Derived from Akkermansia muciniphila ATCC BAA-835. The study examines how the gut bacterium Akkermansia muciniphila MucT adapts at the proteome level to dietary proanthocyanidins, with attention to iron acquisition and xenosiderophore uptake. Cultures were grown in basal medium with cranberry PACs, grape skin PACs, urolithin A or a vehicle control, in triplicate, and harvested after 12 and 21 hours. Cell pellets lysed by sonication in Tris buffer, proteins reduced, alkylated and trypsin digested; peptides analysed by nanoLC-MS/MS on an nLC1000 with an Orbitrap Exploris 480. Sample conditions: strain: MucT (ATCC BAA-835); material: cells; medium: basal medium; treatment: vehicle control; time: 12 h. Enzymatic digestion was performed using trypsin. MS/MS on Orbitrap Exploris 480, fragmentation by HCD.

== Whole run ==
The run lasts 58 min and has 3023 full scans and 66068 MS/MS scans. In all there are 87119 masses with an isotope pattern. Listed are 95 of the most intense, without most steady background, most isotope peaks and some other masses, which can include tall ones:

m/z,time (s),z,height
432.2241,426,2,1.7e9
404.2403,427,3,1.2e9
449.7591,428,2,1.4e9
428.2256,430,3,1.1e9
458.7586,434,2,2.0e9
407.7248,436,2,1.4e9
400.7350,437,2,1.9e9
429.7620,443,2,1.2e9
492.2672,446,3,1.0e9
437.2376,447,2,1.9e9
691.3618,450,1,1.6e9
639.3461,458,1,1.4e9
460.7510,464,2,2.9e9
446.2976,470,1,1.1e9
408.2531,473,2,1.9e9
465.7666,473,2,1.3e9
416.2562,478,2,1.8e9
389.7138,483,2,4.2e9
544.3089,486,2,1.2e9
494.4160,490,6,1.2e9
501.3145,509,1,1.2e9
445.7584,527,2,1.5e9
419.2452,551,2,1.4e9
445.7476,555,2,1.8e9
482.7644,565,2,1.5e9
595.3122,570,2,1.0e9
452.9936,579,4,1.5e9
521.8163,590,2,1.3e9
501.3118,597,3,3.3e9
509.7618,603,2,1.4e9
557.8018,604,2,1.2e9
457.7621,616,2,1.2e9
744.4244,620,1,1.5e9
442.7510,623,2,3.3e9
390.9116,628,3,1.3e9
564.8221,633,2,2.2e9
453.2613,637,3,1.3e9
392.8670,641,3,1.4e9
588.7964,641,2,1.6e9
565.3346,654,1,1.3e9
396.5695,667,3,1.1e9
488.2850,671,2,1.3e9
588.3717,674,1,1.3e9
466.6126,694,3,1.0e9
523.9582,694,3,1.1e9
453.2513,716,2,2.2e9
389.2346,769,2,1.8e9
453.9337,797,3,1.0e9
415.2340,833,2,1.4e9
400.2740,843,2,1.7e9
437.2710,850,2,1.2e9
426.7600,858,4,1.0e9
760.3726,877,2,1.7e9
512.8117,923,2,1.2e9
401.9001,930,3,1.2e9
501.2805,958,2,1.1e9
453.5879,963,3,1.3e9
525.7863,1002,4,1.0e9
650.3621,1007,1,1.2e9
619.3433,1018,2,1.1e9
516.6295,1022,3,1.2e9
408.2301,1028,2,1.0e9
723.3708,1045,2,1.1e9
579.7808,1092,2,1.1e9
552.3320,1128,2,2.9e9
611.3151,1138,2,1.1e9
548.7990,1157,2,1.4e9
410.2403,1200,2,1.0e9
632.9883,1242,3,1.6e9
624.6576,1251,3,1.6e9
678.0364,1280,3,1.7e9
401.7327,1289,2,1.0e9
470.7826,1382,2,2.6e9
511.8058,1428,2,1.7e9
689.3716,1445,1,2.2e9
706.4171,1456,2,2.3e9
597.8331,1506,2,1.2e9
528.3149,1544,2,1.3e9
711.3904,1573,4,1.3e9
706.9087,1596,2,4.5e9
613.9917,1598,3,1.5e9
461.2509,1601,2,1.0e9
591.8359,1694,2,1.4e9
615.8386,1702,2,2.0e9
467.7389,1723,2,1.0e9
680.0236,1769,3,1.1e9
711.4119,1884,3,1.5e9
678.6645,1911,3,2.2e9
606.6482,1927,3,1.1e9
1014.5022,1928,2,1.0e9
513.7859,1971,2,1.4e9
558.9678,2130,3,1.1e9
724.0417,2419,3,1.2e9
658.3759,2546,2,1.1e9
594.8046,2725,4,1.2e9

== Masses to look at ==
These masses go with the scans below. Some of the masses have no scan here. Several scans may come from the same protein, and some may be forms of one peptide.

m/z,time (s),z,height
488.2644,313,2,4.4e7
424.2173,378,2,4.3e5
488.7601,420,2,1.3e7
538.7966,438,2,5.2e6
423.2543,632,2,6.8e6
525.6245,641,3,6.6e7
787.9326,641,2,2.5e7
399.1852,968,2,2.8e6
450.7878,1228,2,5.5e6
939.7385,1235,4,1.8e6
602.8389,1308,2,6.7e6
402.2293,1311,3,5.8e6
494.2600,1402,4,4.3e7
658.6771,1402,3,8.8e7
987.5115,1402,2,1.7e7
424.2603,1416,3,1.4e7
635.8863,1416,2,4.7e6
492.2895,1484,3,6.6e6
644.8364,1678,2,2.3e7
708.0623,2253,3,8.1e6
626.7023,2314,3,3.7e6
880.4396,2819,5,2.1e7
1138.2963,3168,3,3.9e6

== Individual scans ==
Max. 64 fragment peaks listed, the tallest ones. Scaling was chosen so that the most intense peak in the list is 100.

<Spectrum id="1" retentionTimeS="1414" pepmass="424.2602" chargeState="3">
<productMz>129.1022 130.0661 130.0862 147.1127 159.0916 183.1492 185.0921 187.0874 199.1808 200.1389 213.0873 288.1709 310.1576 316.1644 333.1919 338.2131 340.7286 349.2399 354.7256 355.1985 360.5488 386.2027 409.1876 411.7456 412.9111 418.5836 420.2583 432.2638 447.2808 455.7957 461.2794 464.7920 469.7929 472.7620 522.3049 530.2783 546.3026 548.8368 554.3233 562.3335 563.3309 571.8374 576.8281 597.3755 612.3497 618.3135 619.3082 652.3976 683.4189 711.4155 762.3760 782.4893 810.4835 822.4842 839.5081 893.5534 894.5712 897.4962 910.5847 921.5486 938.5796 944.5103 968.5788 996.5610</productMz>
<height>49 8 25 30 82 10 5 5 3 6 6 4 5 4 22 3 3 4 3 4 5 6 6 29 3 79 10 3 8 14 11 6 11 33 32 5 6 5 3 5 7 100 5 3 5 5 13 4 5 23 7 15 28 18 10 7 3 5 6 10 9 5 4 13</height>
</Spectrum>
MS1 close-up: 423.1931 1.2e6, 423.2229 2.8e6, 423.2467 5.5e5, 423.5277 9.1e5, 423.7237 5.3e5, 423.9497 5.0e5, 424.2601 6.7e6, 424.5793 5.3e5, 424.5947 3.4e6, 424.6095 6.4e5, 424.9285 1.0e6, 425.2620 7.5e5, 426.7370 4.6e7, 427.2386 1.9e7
Assigned peaks: 147.1127 y1, 333.1919 y2, 432.2638 y3, 546.3026 y4, 464.7920 y7²⁺, 522.3049 y8²⁺, 571.8374 y9²⁺, 839.5081 b7, 420.2583 b7²⁺, 938.5796 b8, 469.7929 b8²⁺, 129.1022 y1-H2O, 130.0862 y1-NH3, 316.1644 y2-NH3, 354.7256 b6-NH3²⁺, 822.4842 b7-NH3, 411.7456 b7-NH3²⁺, 921.5486 b8-NH3, 461.2794 b8-NH3²⁺, 554.3233 b9-NH3²⁺, 910.5847 a8, 418.5836 prec-NH3³⁺, 159.0916 imm. W
Possible identities:
1) KVDRLLNVWK (firm, 99%)
Source protein: Glycosyl transferase group 1 (Amuc_2082, B2UPC0)

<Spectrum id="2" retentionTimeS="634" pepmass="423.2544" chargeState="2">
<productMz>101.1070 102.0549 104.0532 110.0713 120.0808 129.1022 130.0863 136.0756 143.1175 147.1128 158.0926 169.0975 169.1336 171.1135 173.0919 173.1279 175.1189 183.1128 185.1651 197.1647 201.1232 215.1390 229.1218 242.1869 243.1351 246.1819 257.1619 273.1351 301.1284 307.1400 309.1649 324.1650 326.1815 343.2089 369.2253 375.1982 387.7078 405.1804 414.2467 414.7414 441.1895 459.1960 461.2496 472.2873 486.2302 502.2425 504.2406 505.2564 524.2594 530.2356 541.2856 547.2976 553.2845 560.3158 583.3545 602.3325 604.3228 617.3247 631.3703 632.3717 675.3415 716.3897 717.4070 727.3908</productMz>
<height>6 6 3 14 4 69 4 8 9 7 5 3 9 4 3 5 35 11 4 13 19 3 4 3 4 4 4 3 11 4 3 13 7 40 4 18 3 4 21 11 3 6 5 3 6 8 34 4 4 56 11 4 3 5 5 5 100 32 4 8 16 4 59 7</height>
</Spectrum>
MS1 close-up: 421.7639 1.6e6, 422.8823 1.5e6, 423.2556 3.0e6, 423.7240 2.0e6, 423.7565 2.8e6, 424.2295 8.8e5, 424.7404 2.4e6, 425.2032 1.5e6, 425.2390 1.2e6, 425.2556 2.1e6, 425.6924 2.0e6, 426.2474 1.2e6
Assigned peaks: 175.1189 y1, 547.2976 y5, 604.3228 y6, 717.4070 y7, 242.1869 b2, 158.0926 y1-NH3, 257.1619 y2-NH3, 101.1070 a1, 414.2467 prec-H2O²⁺, 414.7414 prec-NH3²⁺
Possible identities:
1) KIGCAVVR (fair, 70%)
Source protein: Ribonuclease P protein component (Amuc_1256, B2URJ6), if the peptide is right
Probable second peptide in the scan: EVIEAER (2+), giving 375.1982 y3, 504.2406 y4, 617.3247 y5, 716.3897 y6

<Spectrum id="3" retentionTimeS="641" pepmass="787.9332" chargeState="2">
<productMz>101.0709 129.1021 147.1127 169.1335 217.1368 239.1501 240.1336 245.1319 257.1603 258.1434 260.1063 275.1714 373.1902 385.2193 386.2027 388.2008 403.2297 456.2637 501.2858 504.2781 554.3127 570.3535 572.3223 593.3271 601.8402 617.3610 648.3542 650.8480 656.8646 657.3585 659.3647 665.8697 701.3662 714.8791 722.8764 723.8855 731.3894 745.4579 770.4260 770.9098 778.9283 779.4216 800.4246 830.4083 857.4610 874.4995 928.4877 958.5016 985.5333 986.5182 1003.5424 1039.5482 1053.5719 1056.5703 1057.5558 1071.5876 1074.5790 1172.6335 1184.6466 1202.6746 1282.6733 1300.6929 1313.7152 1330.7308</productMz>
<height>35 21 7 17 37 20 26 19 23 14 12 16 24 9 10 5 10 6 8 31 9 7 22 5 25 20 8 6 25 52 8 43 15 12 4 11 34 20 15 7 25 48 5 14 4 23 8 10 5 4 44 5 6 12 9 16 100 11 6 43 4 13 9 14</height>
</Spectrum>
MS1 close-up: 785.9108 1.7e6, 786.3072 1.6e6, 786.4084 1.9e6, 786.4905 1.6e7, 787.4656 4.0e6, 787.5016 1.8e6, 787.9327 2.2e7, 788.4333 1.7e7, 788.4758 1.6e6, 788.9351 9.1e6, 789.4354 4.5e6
Assigned peaks: 147.1127 y1, 275.1714 y2, 403.2297 y3, 504.2781 y4, 617.3610 y5, 745.4579 y6, 874.4995 y7, 1003.5424 y8, 1074.5790 y9, 1202.6746 y10, 601.8402 y10²⁺, 1330.7308 y11, 665.8697 y11²⁺, 731.3894 y12²⁺, 245.1319 b2, 373.1902 b3, 501.2858 b4, 572.3223 b5, 701.3662 b6, 830.4083 b7, 958.5016 b8, 1071.5876 b9, 1172.6335 b10, 1300.6929 b11, 650.8480 b11²⁺, 714.8791 b12²⁺, 129.1021 y1-H2O, 257.1603 y2-H2O, 258.1434 y2-NH3, 385.2193 y3-H2O, 386.2027 y3-NH3, 985.5333 y8-H2O, 986.5182 y8-NH3, 1056.5703 y9-H2O, 1057.5558 y9-NH3, 593.3271 y10-NH3²⁺, 1313.7152 y11-NH3, 656.8646 y11-H2O²⁺, 657.3585 y11-NH3²⁺, 722.8764 y12-NH3²⁺, 554.3127 b5-H2O, 1053.5719 b9-H2O, 1282.6733 b11-H2O, 217.1368 a2, 778.9283 prec-H2O²⁺, 779.4216 prec-NH3²⁺, 260.1063 MQ internal, 388.2008 MQK internal, 101.0709 imm. Q
Possible identities:
1) LMQKAEEKLTQQK (firm, 99%)
Source protein: Chromosome partition protein Smc (Amuc_0706, B2UQ08)

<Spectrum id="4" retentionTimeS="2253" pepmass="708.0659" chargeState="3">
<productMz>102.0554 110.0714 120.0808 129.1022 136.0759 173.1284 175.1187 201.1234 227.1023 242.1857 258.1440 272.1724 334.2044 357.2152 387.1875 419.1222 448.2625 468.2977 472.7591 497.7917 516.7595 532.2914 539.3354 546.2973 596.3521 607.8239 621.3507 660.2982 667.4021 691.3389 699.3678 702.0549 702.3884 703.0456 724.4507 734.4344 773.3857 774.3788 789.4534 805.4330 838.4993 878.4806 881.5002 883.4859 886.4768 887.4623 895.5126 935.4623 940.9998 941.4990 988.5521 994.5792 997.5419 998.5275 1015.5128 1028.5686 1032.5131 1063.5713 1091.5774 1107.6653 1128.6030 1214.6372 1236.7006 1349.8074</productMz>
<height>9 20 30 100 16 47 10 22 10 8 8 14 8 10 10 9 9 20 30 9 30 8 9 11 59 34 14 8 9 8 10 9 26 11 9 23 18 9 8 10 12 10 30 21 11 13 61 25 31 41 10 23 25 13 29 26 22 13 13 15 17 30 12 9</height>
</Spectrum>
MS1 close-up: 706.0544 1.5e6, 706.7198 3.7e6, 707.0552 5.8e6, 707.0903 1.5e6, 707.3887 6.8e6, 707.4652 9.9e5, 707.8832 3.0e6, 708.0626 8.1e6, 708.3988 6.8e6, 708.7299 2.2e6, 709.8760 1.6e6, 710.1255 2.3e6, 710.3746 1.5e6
Assigned peaks: 175.1187 y1, 272.1724 y2, 468.2977 y4, 539.3354 y5, 596.3521 y6, 724.4507 y7, 838.4993 y8, 895.5126 y9, 448.2625 y9²⁺, 994.5792 y10, 497.7917 y10²⁺, 1107.6653 y11, 1236.7006 y12, 1349.8074 y13, 789.4534 y15²⁺, 883.4859 y17²⁺, 940.9998 y18²⁺, 997.5419 y19²⁺, 242.1857 b2, 357.2152 b3, 660.2982 b6, 773.3857 b7, 886.4768 b8, 1015.5128 b9, 1128.6030 b10, 878.4806 y9-NH3, 988.5521 y19-H2O²⁺, 702.0549 prec-H2O³⁺, 702.3884 prec-NH3³⁺, 419.1222 DGMD internal, 102.0554 imm. E, 941.4990 y18²⁺ isotope
Possible identities:
1) KLDGMDILELVGNKGAPVPR (firm, 99%)
Source protein: Sulfatase (Amuc_1182, B2URC2)
Probable second peptide in the scan: SLGEFFLNRFGK (2+), giving 201.1234 b2, 258.1440 b3, 387.1875 b4, 621.3507 y5, 734.4344 y6, 881.5002 y7, 1028.5686 y8, 1214.6372 y10

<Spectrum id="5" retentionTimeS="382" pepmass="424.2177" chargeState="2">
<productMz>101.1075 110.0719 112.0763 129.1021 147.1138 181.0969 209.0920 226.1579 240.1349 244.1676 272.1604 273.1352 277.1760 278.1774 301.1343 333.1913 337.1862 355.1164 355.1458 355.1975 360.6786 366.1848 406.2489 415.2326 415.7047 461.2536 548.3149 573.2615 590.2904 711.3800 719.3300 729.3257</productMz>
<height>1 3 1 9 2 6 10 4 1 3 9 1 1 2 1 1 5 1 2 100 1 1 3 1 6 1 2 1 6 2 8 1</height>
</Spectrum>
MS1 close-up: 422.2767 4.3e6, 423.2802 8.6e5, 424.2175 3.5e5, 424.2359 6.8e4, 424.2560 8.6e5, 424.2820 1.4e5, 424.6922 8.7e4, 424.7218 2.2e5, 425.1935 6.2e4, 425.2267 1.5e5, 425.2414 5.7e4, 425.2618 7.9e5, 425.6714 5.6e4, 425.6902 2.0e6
Assigned peaks: 333.1913 y3, 461.2536 y4, 590.2904 y5, 719.3300 y6, 573.2615 y5-NH3, 240.1349 b2-H2O, 101.1075 a1, 415.7047 prec-NH3²⁺
Possible identities:
1) KEEQASR (good, 90%)
Source protein: Chromosome partition protein Smc (Amuc_0706, B2UQ08)

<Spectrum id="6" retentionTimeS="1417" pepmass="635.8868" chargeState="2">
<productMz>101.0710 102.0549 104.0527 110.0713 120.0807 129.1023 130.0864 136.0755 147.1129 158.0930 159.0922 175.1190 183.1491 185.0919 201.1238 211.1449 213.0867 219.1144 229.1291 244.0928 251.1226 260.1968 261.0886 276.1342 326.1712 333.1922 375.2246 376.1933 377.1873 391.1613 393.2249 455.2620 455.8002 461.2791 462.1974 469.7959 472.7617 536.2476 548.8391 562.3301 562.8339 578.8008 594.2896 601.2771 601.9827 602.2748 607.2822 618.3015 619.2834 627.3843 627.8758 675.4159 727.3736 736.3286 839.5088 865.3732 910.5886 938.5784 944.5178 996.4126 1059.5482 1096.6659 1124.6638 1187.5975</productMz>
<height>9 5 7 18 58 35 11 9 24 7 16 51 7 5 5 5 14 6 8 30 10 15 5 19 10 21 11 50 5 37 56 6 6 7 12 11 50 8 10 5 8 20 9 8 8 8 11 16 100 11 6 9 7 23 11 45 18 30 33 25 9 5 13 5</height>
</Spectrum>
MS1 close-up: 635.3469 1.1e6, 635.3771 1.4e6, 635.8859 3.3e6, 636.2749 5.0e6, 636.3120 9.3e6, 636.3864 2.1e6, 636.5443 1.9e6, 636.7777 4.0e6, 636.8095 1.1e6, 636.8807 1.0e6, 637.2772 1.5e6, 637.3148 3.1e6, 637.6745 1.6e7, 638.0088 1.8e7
The same neutral mass as scan 1, at another charge and at about the same time. The peaks in common include scan 1's b7, b8, b8²⁺, y1 and y2.
Assigned peaks: 147.1129 y1, 333.1922 y2, 839.5088 b7, 938.5784 b8, 469.7959 b8²⁺, 1124.6638 b9, 562.8339 b9²⁺, 129.1023 y1-H2O, 130.0864 y1-NH3, 211.1449 b2-NH3, 326.1712 b3-NH3, 461.2791 b8-NH3²⁺, 910.5886 a8, 1096.6659 a9, 159.0922 imm. W
Possible identities:
1) KVDRLLNVWK (good, 90%)
Source protein: Glycosyl transferase group 1 (Amuc_2082, B2UPC0)
Probable second peptide in the scan: GAFMEEACNATK (2+), giving 276.1342 b3, 536.2476 y5, 736.3286 y7, 865.3732 y8, 996.4126 y9

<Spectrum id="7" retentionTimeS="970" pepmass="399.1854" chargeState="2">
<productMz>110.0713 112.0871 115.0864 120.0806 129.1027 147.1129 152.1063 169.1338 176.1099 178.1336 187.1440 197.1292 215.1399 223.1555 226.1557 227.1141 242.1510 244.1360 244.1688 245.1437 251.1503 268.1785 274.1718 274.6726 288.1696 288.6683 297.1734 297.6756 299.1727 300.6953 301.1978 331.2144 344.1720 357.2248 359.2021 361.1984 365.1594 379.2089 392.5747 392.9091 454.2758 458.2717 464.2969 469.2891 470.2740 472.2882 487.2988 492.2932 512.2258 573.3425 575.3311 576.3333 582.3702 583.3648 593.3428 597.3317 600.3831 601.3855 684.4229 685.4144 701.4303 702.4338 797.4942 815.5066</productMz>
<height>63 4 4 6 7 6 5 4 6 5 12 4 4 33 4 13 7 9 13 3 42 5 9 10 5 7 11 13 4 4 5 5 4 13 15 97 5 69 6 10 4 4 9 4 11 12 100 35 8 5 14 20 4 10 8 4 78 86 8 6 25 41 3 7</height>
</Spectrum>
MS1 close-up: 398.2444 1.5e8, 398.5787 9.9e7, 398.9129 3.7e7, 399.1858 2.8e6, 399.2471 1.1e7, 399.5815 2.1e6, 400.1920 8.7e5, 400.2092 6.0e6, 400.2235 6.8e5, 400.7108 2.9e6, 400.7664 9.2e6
Assigned peaks: 365.1594 y3, 512.2258 y4, 244.1360 y2-H2O, 112.0871 imm. R-NH3, 120.0806 imm. F
Possible identities:
1) EGVFCSR (good, 90%)
Source protein: Sulfatase (Amuc_1182, B2URC2)
Probable second peptide in the scan: HIQLTLSRPK (3+), giving 147.1129 y1, 251.1503 b2, 379.2089 b3, 487.2988 y4, 492.2932 b4, 593.3428 b5, 600.3831 y5, 701.4303 y6

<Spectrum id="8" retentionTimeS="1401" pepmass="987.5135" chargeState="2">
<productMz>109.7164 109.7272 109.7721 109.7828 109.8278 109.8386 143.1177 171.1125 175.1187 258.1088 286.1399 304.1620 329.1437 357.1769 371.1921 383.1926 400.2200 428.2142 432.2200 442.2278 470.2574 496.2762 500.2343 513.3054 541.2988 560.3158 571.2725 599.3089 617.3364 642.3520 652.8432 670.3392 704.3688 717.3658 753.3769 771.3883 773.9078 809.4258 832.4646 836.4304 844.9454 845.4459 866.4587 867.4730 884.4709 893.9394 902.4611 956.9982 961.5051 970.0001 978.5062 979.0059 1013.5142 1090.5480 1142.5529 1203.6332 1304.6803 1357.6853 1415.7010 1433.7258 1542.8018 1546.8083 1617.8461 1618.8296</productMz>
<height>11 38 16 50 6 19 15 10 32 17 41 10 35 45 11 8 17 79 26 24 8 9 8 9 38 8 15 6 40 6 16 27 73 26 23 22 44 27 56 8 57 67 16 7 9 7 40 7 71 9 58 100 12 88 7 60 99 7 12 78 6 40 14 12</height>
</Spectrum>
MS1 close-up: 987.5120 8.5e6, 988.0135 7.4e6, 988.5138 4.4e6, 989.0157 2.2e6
Assigned peaks: 175.1187 y1, 304.1620 y2, 432.2200 y3, 560.3158 y4, 617.3364 y5, 704.3688 y6, 832.4646 y7, 961.5051 y8, 1090.5480 y9, 1203.6332 y10, 1304.6803 y11, 652.8432 y11²⁺, 1433.7258 y12, 717.3658 y12²⁺, 1546.8083 y13, 773.9078 y13²⁺, 1617.8461 y14, 809.4258 y14²⁺, 844.9454 y15²⁺, 902.4611 y16²⁺, 171.1125 b2, 286.1399 b3, 357.1769 b4, 428.2142 b5, 541.2988 b6, 670.3392 b7, 771.3883 b8, 884.4709 b9, 1013.5142 b10, 1142.5529 b11, 1357.6853 b13, 1542.8018 b15, 1415.7010 y12-H2O, 836.4304 y15-NH3²⁺, 893.9394 y16-NH3²⁺, 753.3769 b8-H2O, 866.4587 b9-H2O, 143.1177 a2, 400.2200 a5, 513.3054 a6, 978.5062 prec-H2O²⁺, 979.0059 prec-NH3²⁺, 258.1088 QE internal, 371.1921 DAAL internal, 845.4459 y15²⁺ isotope
Possible identities:
1) AVDAALETLEEKSGKQER (firm, 99%)
Source protein: Chromosome partition protein Smc (Amuc_0706, B2UQ08)

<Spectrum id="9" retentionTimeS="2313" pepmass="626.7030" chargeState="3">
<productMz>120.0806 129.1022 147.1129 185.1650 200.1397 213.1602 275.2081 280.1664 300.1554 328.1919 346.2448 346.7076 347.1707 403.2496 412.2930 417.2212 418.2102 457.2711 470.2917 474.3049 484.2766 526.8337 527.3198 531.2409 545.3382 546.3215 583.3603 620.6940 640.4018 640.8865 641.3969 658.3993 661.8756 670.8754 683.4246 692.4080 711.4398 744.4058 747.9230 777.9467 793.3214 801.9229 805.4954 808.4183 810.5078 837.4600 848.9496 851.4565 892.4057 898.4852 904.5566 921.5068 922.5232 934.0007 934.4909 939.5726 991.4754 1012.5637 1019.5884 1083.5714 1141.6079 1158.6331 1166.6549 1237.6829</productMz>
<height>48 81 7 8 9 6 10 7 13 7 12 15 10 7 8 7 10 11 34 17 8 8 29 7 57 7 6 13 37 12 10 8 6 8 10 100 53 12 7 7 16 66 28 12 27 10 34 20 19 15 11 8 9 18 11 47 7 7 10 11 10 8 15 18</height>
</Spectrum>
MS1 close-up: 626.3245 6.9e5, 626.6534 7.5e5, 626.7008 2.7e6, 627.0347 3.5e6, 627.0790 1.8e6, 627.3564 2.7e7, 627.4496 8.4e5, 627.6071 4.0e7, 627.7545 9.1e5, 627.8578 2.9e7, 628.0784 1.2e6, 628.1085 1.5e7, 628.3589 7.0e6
Assigned peaks: 417.2212 y4, 658.3993 y6, 939.5726 y9, 470.2917 y9²⁺, 526.8337 y10²⁺, 640.8865 y12²⁺, 808.4183 b8-H2O, 921.5068 b9-H2O, 620.6940 prec-H2O³⁺
Possible identities:
1) QPVSSVDLLPALLKANGR (good, 90%)
Source protein: Sulfatase (Amuc_1182, B2URC2)
Probable second peptide in the scan: KVLADLAVSDEKAFDVIFAQAKK (4+), giving 147.1129 y1, 275.2081 y2, 346.2448 y3, 412.2930 b4, 474.3049 y4, 527.3198 b5, 545.3382 y5, 640.4018 b6, 692.4080 y6, 711.4398 b7, 805.4954 y7, 810.5078 b8, 904.5566 y8, 1012.5637 b10, 1019.5884 y9, 1141.6079 b11, 1166.6549 y10

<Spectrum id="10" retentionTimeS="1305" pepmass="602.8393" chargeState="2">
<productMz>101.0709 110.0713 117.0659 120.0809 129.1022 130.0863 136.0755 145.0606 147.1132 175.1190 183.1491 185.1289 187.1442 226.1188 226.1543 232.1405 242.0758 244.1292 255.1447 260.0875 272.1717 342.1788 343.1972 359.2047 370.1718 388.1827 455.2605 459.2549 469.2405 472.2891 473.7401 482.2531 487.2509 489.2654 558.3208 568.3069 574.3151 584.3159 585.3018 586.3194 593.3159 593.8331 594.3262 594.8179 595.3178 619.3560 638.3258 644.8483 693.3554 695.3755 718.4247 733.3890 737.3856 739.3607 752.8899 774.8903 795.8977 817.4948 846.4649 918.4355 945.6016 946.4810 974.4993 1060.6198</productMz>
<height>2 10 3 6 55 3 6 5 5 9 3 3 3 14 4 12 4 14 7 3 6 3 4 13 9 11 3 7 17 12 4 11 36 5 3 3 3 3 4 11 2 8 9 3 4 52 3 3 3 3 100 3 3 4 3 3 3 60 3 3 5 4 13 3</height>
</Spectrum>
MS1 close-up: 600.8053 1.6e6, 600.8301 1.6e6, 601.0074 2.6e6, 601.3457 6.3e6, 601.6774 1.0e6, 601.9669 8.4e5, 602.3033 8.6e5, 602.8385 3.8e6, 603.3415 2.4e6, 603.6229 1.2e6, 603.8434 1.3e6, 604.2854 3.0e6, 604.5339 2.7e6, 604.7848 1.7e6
Assigned peaks: 175.1190 y1, 272.1717 y2, 359.2047 y3, 472.2891 y4, 619.3560 y5, 718.4247 y6, 817.4948 y7, 1060.6198 y9, 145.0606 b2, 260.0875 b3, 388.1827 b4, 487.2509 b5, 244.1292 b5²⁺, 586.3194 b6, 733.3890 b7, 846.4649 b8, 255.1447 y2-NH3, 342.1788 y3-NH3, 455.2605 y4-NH3, 242.0758 b3-H2O, 370.1718 b4-H2O, 469.2405 b5-H2O, 568.3069 b6-H2O, 117.0659 a2, 459.2549 a5, 558.3208 a6, 593.8331 prec-H2O²⁺, 594.3262 prec-NH3²⁺, 343.1972 DKV internal, 120.0809 imm. F
Possible identities:
1) GSDKVVFLSPR (firm, 99%)
Source protein: Glycosyl transferase group 1 (Amuc_2082, B2UPC0)

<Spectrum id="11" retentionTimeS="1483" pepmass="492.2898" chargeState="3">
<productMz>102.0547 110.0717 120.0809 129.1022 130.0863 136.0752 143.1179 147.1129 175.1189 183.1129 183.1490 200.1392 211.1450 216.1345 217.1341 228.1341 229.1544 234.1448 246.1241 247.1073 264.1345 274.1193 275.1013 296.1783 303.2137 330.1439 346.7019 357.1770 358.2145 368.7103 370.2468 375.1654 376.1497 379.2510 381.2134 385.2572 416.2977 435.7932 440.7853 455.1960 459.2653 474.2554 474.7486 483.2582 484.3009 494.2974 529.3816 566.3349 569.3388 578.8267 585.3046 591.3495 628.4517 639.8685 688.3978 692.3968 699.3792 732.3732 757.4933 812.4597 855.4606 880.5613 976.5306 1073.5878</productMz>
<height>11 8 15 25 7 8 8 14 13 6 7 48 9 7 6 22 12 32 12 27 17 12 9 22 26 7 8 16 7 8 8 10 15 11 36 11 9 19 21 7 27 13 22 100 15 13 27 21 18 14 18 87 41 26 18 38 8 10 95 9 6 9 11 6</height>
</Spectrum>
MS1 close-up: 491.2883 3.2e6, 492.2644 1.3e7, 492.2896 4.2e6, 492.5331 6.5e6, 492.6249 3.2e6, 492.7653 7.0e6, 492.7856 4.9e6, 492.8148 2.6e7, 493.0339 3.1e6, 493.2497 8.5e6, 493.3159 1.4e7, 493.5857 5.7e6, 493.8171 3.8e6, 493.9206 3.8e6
Assigned peaks: 175.1189 y1, 303.2137 y2, 566.3349 y9²⁺, 639.8685 y10²⁺, 688.3978 y11²⁺, 459.2653 y11³⁺, 732.3732 y6-NH3, 120.0809 imm. F, 136.0752 imm. Y
Possible identities:
1) VPFIIRYPADKR (good, 85%)
Source protein: Sulfatase (Amuc_1182, B2URC2)
Probable second peptide in the scan: QYTPLFSK (2+), giving 147.1129 y1, 234.1448 y2, 381.2134 y3, 494.2974 y4, 591.3495 y5, 692.3968 y6, 855.4606 y7

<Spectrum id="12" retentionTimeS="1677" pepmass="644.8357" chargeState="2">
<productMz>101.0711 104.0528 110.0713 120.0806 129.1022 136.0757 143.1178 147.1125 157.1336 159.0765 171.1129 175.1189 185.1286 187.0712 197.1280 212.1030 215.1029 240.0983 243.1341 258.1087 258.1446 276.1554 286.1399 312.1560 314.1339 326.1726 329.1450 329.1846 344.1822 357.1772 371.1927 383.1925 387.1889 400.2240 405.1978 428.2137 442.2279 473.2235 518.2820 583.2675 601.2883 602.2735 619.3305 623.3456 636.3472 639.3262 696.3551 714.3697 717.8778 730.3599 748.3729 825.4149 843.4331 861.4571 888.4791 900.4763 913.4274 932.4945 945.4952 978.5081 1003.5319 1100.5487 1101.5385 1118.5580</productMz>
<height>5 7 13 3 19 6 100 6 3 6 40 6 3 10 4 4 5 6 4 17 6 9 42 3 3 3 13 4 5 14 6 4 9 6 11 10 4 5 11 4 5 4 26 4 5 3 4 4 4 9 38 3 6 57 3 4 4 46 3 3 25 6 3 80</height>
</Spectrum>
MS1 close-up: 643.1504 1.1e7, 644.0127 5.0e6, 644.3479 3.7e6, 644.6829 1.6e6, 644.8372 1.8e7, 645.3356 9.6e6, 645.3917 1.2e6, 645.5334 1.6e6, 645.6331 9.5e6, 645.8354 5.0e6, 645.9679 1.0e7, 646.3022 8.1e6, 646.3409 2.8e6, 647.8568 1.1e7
Compared with scan 8, this peptide measures about 685.36 Da lighter. Shared peaks include scan 8's b2, b3, b4 and b5. Shifted by that mass: that scan's y7 to 147.1125 (y1 here), y8 to 276.1554 (y2 here), y9 to 405.1978 (y3 here), y10 to 518.2820 (y4 here), y11 to 619.3305 (y5 here).
Assigned peaks: 147.1125 y1, 276.1554 y2, 405.1978 y3, 518.2820 y4, 619.3305 y5, 748.3729 y6, 861.4571 y7, 932.4945 y8, 1003.5319 y9, 1118.5580 y10, 171.1129 b2, 286.1399 b3, 357.1772 b4, 428.2137 b5, 129.1022 y1-H2O, 387.1889 y3-H2O, 730.3599 y6-H2O, 1100.5487 y10-H2O, 1101.5385 y10-NH3, 143.1178 a2, 258.1446 a3, 329.1846 a4, 157.1336 AL-CO internal, 159.0765 DA-CO internal, 185.1286 AL internal, 187.0712 DA internal, 215.1029 VD internal, 243.1341 LE internal, 258.1087 DAA internal, 326.1726 LET-H2O internal, 344.1822 LET internal, 371.1927 DAAL internal, 473.2235 ETLE internal
Possible identities:
1) AVDAALETLEEK (firm, 99%)
Source protein: Chromosome partition protein Smc (Amuc_0706, B2UQ08)

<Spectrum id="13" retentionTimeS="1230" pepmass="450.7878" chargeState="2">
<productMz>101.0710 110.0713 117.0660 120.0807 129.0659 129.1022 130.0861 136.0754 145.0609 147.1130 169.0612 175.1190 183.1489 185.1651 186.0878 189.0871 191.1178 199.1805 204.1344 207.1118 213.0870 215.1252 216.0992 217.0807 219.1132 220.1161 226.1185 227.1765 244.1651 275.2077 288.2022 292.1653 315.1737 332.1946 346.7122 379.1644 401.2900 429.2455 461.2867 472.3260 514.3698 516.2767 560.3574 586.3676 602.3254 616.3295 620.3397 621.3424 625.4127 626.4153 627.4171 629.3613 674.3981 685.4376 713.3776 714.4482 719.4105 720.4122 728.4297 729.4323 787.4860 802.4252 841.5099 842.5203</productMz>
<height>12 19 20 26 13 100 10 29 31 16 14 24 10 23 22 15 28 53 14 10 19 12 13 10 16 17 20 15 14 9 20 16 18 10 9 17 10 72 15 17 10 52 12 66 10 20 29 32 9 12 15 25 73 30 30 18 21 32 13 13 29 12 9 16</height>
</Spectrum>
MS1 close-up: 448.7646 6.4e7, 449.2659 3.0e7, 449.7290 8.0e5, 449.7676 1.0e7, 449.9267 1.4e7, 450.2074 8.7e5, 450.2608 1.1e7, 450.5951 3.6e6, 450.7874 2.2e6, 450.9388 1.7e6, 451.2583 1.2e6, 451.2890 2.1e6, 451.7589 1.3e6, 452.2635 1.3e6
Assigned peaks: 147.1130 y1, 275.2077 y2, 461.2867 y3, 560.3574 y4, 674.3981 y5, 787.4860 y6, 227.1765 b2, 129.1022 y1-H2O, 130.0861 y1-NH3, 199.1805 a2
Possible identities:
1) LLNVWKK (firm, 99%)
Source protein: Glycosyl transferase group 1 (Amuc_2082, B2UPC0)
Probable second peptide in the scan: SGAYKLVISPQGK (3+), giving 145.0609 b2, 204.1344 y2, 216.0992 b3, 332.1946 y3, 379.1644 b4, 429.2455 y4, 516.2767 y5, 620.3397 b6, 629.3613 y6, 719.4105 b7, 728.4297 y7, 841.5099 y8

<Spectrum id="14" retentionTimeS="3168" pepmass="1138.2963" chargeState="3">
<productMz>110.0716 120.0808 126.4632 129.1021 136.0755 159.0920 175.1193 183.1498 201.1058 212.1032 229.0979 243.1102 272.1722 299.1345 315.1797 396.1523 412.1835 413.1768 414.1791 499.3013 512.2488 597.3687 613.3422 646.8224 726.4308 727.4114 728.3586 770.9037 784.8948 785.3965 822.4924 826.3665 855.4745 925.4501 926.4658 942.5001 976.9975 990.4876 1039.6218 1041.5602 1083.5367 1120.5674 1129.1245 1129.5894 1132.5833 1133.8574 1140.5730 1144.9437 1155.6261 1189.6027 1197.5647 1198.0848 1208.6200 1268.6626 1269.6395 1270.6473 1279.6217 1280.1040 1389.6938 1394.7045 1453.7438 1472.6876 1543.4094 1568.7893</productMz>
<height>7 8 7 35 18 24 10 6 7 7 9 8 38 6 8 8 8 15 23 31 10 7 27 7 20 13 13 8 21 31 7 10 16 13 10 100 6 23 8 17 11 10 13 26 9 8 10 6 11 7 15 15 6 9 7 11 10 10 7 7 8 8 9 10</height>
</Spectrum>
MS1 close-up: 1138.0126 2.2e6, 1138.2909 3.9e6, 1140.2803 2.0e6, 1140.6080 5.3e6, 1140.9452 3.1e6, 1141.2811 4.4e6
Assigned peaks: none made
Possible identities: unidentified

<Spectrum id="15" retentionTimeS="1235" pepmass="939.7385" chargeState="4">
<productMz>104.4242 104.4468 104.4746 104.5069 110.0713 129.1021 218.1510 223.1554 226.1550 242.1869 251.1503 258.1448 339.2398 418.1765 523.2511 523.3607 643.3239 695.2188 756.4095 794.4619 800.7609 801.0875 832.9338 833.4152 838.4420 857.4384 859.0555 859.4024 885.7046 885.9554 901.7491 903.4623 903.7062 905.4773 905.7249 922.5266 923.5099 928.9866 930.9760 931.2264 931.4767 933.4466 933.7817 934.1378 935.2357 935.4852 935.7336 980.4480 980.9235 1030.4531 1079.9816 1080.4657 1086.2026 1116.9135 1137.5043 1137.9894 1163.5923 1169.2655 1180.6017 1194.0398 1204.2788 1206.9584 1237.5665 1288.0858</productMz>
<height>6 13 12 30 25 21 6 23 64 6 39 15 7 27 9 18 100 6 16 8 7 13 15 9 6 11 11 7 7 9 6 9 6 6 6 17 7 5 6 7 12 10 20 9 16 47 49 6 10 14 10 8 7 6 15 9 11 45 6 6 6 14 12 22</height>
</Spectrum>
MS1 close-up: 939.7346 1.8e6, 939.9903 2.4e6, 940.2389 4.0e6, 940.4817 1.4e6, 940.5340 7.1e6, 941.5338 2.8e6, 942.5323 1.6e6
Assigned peaks: none made
Possible identities: unidentified

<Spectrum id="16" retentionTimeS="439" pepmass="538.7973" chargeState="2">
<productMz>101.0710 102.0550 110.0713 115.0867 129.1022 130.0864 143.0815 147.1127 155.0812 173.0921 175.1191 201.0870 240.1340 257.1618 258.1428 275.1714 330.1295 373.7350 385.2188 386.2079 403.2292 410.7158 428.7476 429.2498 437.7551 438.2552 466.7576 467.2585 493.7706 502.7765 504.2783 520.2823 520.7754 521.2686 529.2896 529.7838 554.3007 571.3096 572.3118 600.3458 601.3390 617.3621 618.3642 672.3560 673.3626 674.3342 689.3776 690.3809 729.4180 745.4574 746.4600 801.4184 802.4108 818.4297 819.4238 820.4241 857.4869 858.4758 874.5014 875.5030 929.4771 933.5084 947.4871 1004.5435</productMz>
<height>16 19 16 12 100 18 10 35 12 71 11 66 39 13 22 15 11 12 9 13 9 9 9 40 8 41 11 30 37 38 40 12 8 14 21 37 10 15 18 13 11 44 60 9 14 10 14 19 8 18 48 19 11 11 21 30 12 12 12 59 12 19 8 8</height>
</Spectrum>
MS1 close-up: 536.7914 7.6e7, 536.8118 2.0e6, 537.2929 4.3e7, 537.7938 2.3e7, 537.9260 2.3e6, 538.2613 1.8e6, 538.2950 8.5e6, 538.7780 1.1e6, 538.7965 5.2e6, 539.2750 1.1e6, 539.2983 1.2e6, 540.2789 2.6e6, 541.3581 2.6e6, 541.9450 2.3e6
Assigned peaks: 147.1127 y1, 275.1714 y2, 403.2292 y3, 504.2783 y4, 617.3621 y5, 745.4574 y6, 874.5014 y7, 437.7551 y7²⁺, 201.0870 b2, 330.1295 b3, 571.3096 b5, 672.3560 b6, 129.1022 y1-H2O, 130.0864 y1-NH3, 257.1618 y2-H2O, 258.1428 y2-NH3, 385.2188 y3-H2O, 386.2079 y3-NH3, 428.7476 y7-H2O²⁺, 173.0921 a2, 101.0710 imm. Q, 102.0550 imm. E, 429.2498 y7-H2O²⁺ isotope, 438.2552 y7²⁺ isotope, 572.3118 b5 isotope, 618.3642 y5 isotope, 673.3626 b6 isotope, 746.4600 y6 isotope, 875.5030 y7 isotope
Possible identities:
1) AEEKLTQQK as its M+2 isotope (firm, 99%)
Source protein: Chromosome partition protein Smc (Amuc_0706, B2UQ08)

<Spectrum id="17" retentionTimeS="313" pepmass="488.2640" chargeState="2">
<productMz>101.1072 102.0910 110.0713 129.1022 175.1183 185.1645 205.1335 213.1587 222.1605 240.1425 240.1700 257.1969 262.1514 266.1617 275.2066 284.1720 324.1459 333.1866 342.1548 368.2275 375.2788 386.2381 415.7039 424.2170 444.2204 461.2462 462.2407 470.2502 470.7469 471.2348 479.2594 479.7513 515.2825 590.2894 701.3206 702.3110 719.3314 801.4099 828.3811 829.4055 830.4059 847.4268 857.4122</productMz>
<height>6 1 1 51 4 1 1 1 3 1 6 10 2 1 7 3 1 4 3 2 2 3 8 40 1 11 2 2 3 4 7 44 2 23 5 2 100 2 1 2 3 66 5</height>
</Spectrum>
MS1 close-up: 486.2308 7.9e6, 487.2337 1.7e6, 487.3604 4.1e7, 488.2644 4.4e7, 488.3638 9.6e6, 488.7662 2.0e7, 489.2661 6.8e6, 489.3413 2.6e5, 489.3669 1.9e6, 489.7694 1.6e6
Relative to scan 5, this peptide measures about 128.09 Da heavier. Recurring here: that scan's y3, y4, y5 and y6.
Assigned peaks: 175.1183 y1, 262.1514 y2, 333.1866 y3, 461.2462 y4, 590.2894 y5, 719.3314 y6, 847.4268 y7, 424.2170 y7²⁺, 257.1969 b2, 386.2381 b3, 515.2825 b4, 801.4099 b7, 444.2204 y4-NH3, 701.3206 y6-H2O, 702.3110 y6-NH3, 830.4059 y7-NH3, 415.7039 y7-NH3²⁺, 240.1700 b2-NH3, 368.2275 b3-H2O, 101.1072 a1, 479.2594 prec-H2O²⁺, 479.7513 prec-NH3²⁺
Possible identities:
1) KKEEQASR (firm, 99%)
Source protein: Chromosome partition protein Smc (Amuc_0706, B2UQ08)

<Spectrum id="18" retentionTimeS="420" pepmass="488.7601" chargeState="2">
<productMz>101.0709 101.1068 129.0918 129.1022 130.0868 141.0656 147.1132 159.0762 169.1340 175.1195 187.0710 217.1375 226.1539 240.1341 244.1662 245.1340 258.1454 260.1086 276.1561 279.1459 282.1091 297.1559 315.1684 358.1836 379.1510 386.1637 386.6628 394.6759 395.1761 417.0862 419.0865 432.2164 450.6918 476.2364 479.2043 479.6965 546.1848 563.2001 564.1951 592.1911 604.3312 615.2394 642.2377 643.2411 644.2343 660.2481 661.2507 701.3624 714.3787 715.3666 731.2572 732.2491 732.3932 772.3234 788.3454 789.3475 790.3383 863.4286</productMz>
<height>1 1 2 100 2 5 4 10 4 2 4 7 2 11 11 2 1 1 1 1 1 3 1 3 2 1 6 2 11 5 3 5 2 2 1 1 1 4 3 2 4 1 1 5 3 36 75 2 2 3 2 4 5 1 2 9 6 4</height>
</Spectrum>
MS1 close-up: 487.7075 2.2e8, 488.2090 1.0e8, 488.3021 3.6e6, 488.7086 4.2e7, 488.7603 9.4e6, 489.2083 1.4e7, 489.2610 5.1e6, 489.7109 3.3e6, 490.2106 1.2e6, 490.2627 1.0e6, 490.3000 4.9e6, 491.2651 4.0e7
Compared with scan 3, this peptide measures about 598.35 Da lighter. Recurring here: scan 3's b2, b6 and y1. Moved by the same mass, divided by the ion's charge: scan 3's y7 to 276.1561 (y2 here), y9 to 476.2364 (y4 here), y10 to 604.3312 (y5 here), y11 to 732.3932 (y6 here), y12²⁺ to 432.2164 (y7²⁺ here).
Assigned peaks: 147.1132 y1, 276.1561 y2, 476.2364 y4, 604.3312 y5, 732.3932 y6, 863.4286 y7, 432.2164 y7²⁺, 245.1340 b2, 701.3624 b6, 129.1022 y1-H2O, 130.0868 y1-NH3, 258.1454 y2-H2O, 714.3787 y6-H2O, 715.3666 y6-NH3, 358.1836 y6-NH3²⁺, 217.1375 a2, 101.0709 imm. Q, 101.1068 imm. K
Possible identities:
1) LMQKAEEK (good, 90%)
Source protein: Chromosome partition protein Smc (Amuc_0706, B2UQ08)

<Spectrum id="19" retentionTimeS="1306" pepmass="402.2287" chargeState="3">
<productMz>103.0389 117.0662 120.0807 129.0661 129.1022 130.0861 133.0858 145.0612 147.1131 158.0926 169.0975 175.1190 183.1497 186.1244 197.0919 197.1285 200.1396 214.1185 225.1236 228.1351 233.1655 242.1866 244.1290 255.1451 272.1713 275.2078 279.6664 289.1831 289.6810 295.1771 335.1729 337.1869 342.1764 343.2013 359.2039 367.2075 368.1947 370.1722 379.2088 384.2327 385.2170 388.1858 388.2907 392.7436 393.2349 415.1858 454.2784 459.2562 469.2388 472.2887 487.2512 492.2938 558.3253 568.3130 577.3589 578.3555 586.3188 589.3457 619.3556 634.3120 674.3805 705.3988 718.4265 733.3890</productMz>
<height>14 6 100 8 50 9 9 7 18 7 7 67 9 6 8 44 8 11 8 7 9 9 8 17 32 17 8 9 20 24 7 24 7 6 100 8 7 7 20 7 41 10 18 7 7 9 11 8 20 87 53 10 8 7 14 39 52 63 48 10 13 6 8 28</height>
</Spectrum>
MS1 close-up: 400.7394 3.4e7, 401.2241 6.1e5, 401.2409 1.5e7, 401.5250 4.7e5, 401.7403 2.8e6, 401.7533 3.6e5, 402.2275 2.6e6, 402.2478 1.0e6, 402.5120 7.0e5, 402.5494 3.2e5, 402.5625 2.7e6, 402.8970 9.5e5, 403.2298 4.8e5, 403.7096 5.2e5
Same neutral mass as scan 10, in a different charge state and at about the same time. Shared peaks include that scan's b6, b7, y1, y2, y3, y4, y5 and y6.
Assigned peaks: 175.1190 y1, 272.1713 y2, 359.2039 y3, 472.2887 y4, 619.3556 y5, 718.4265 y6, 145.0612 b2, 388.1858 b4, 487.2512 b5, 244.1290 b5²⁺, 586.3188 b6, 733.3890 b7, 158.0926 y1-NH3, 255.1451 y2-NH3, 342.1764 y3-NH3, 454.2784 y4-H2O, 228.1351 y4-NH3²⁺, 370.1722 b4-H2O, 469.2388 b5-H2O, 568.3130 b6-H2O, 117.0662 a2, 459.2562 a5, 558.3253 a6, 120.0807 imm. F
Possible identities:
1) GSDKVVFLSPR (firm, 99%)
Source protein: Glycosyl transferase group 1 (Amuc_2082, B2UPC0)

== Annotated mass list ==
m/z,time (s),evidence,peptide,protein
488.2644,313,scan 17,KKEEQASR,Chromosome partition protein Smc (B2UQ08)
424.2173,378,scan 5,KEEQASR,Chromosome partition protein Smc (B2UQ08)
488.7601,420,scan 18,LMQKAEEK,Chromosome partition protein Smc (B2UQ08)
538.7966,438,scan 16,AEEKLTQQK as its M+2 isotope,Chromosome partition protein Smc (B2UQ08)
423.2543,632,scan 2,KIGCAVVR (uncertain),"Ribonuclease P protein component (B2URJ6), if the peptide is right"
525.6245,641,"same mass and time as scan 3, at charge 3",LMQKAEEKLTQQK,Chromosome partition protein Smc (B2UQ08)
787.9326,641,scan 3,LMQKAEEKLTQQK,Chromosome partition protein Smc (B2UQ08)
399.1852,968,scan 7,EGVFCSR,Sulfatase (B2URC2)
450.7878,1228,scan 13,LLNVWKK,Glycosyl transferase group 1 (B2UPC0)
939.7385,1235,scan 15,unknown,-
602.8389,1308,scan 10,GSDKVVFLSPR,Glycosyl transferase group 1 (B2UPC0)
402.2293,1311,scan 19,GSDKVVFLSPR,Glycosyl transferase group 1 (B2UPC0)
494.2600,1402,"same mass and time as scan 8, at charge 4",AVDAALETLEEKSGKQER,Chromosome partition protein Smc (B2UQ08)
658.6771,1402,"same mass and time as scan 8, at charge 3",AVDAALETLEEKSGKQER,Chromosome partition protein Smc (B2UQ08)
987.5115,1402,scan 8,AVDAALETLEEKSGKQER,Chromosome partition protein Smc (B2UQ08)
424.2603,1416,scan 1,KVDRLLNVWK,Glycosyl transferase group 1 (B2UPC0)
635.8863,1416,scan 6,KVDRLLNVWK,Glycosyl transferase group 1 (B2UPC0)
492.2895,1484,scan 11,VPFIIRYPADKR,Sulfatase (B2URC2)
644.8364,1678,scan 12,AVDAALETLEEK,Chromosome partition protein Smc (B2UQ08)
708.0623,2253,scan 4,KLDGMDILELVGNKGAPVPR,Sulfatase (B2URC2)
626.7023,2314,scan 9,QPVSSVDLLPALLKANGR,Sulfatase (B2URC2)
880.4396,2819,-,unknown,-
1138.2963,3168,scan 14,unknown,-

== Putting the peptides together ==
- Scans 1, 6, 10, 13 and 19: 3 peptides of Glycosyl transferase group 1 (Amuc_2082, B2UPC0). These scans cover residues 167-177 and 229-239 of its 384 residues.
- Scans 3, 5, 8, 12, 16, 17 and 18: 7 peptides of Chromosome partition protein Smc (Amuc_0706, B2UQ08). These scans cover residues 210-240 and 284-291 of its 349 residues.
- Scans 4, 7, 9 and 11: 4 peptides of Sulfatase (Amuc_1182, B2URC2). These scans cover residues 63-69, 311-322, 331-348 and 353-372 of its 465 residues.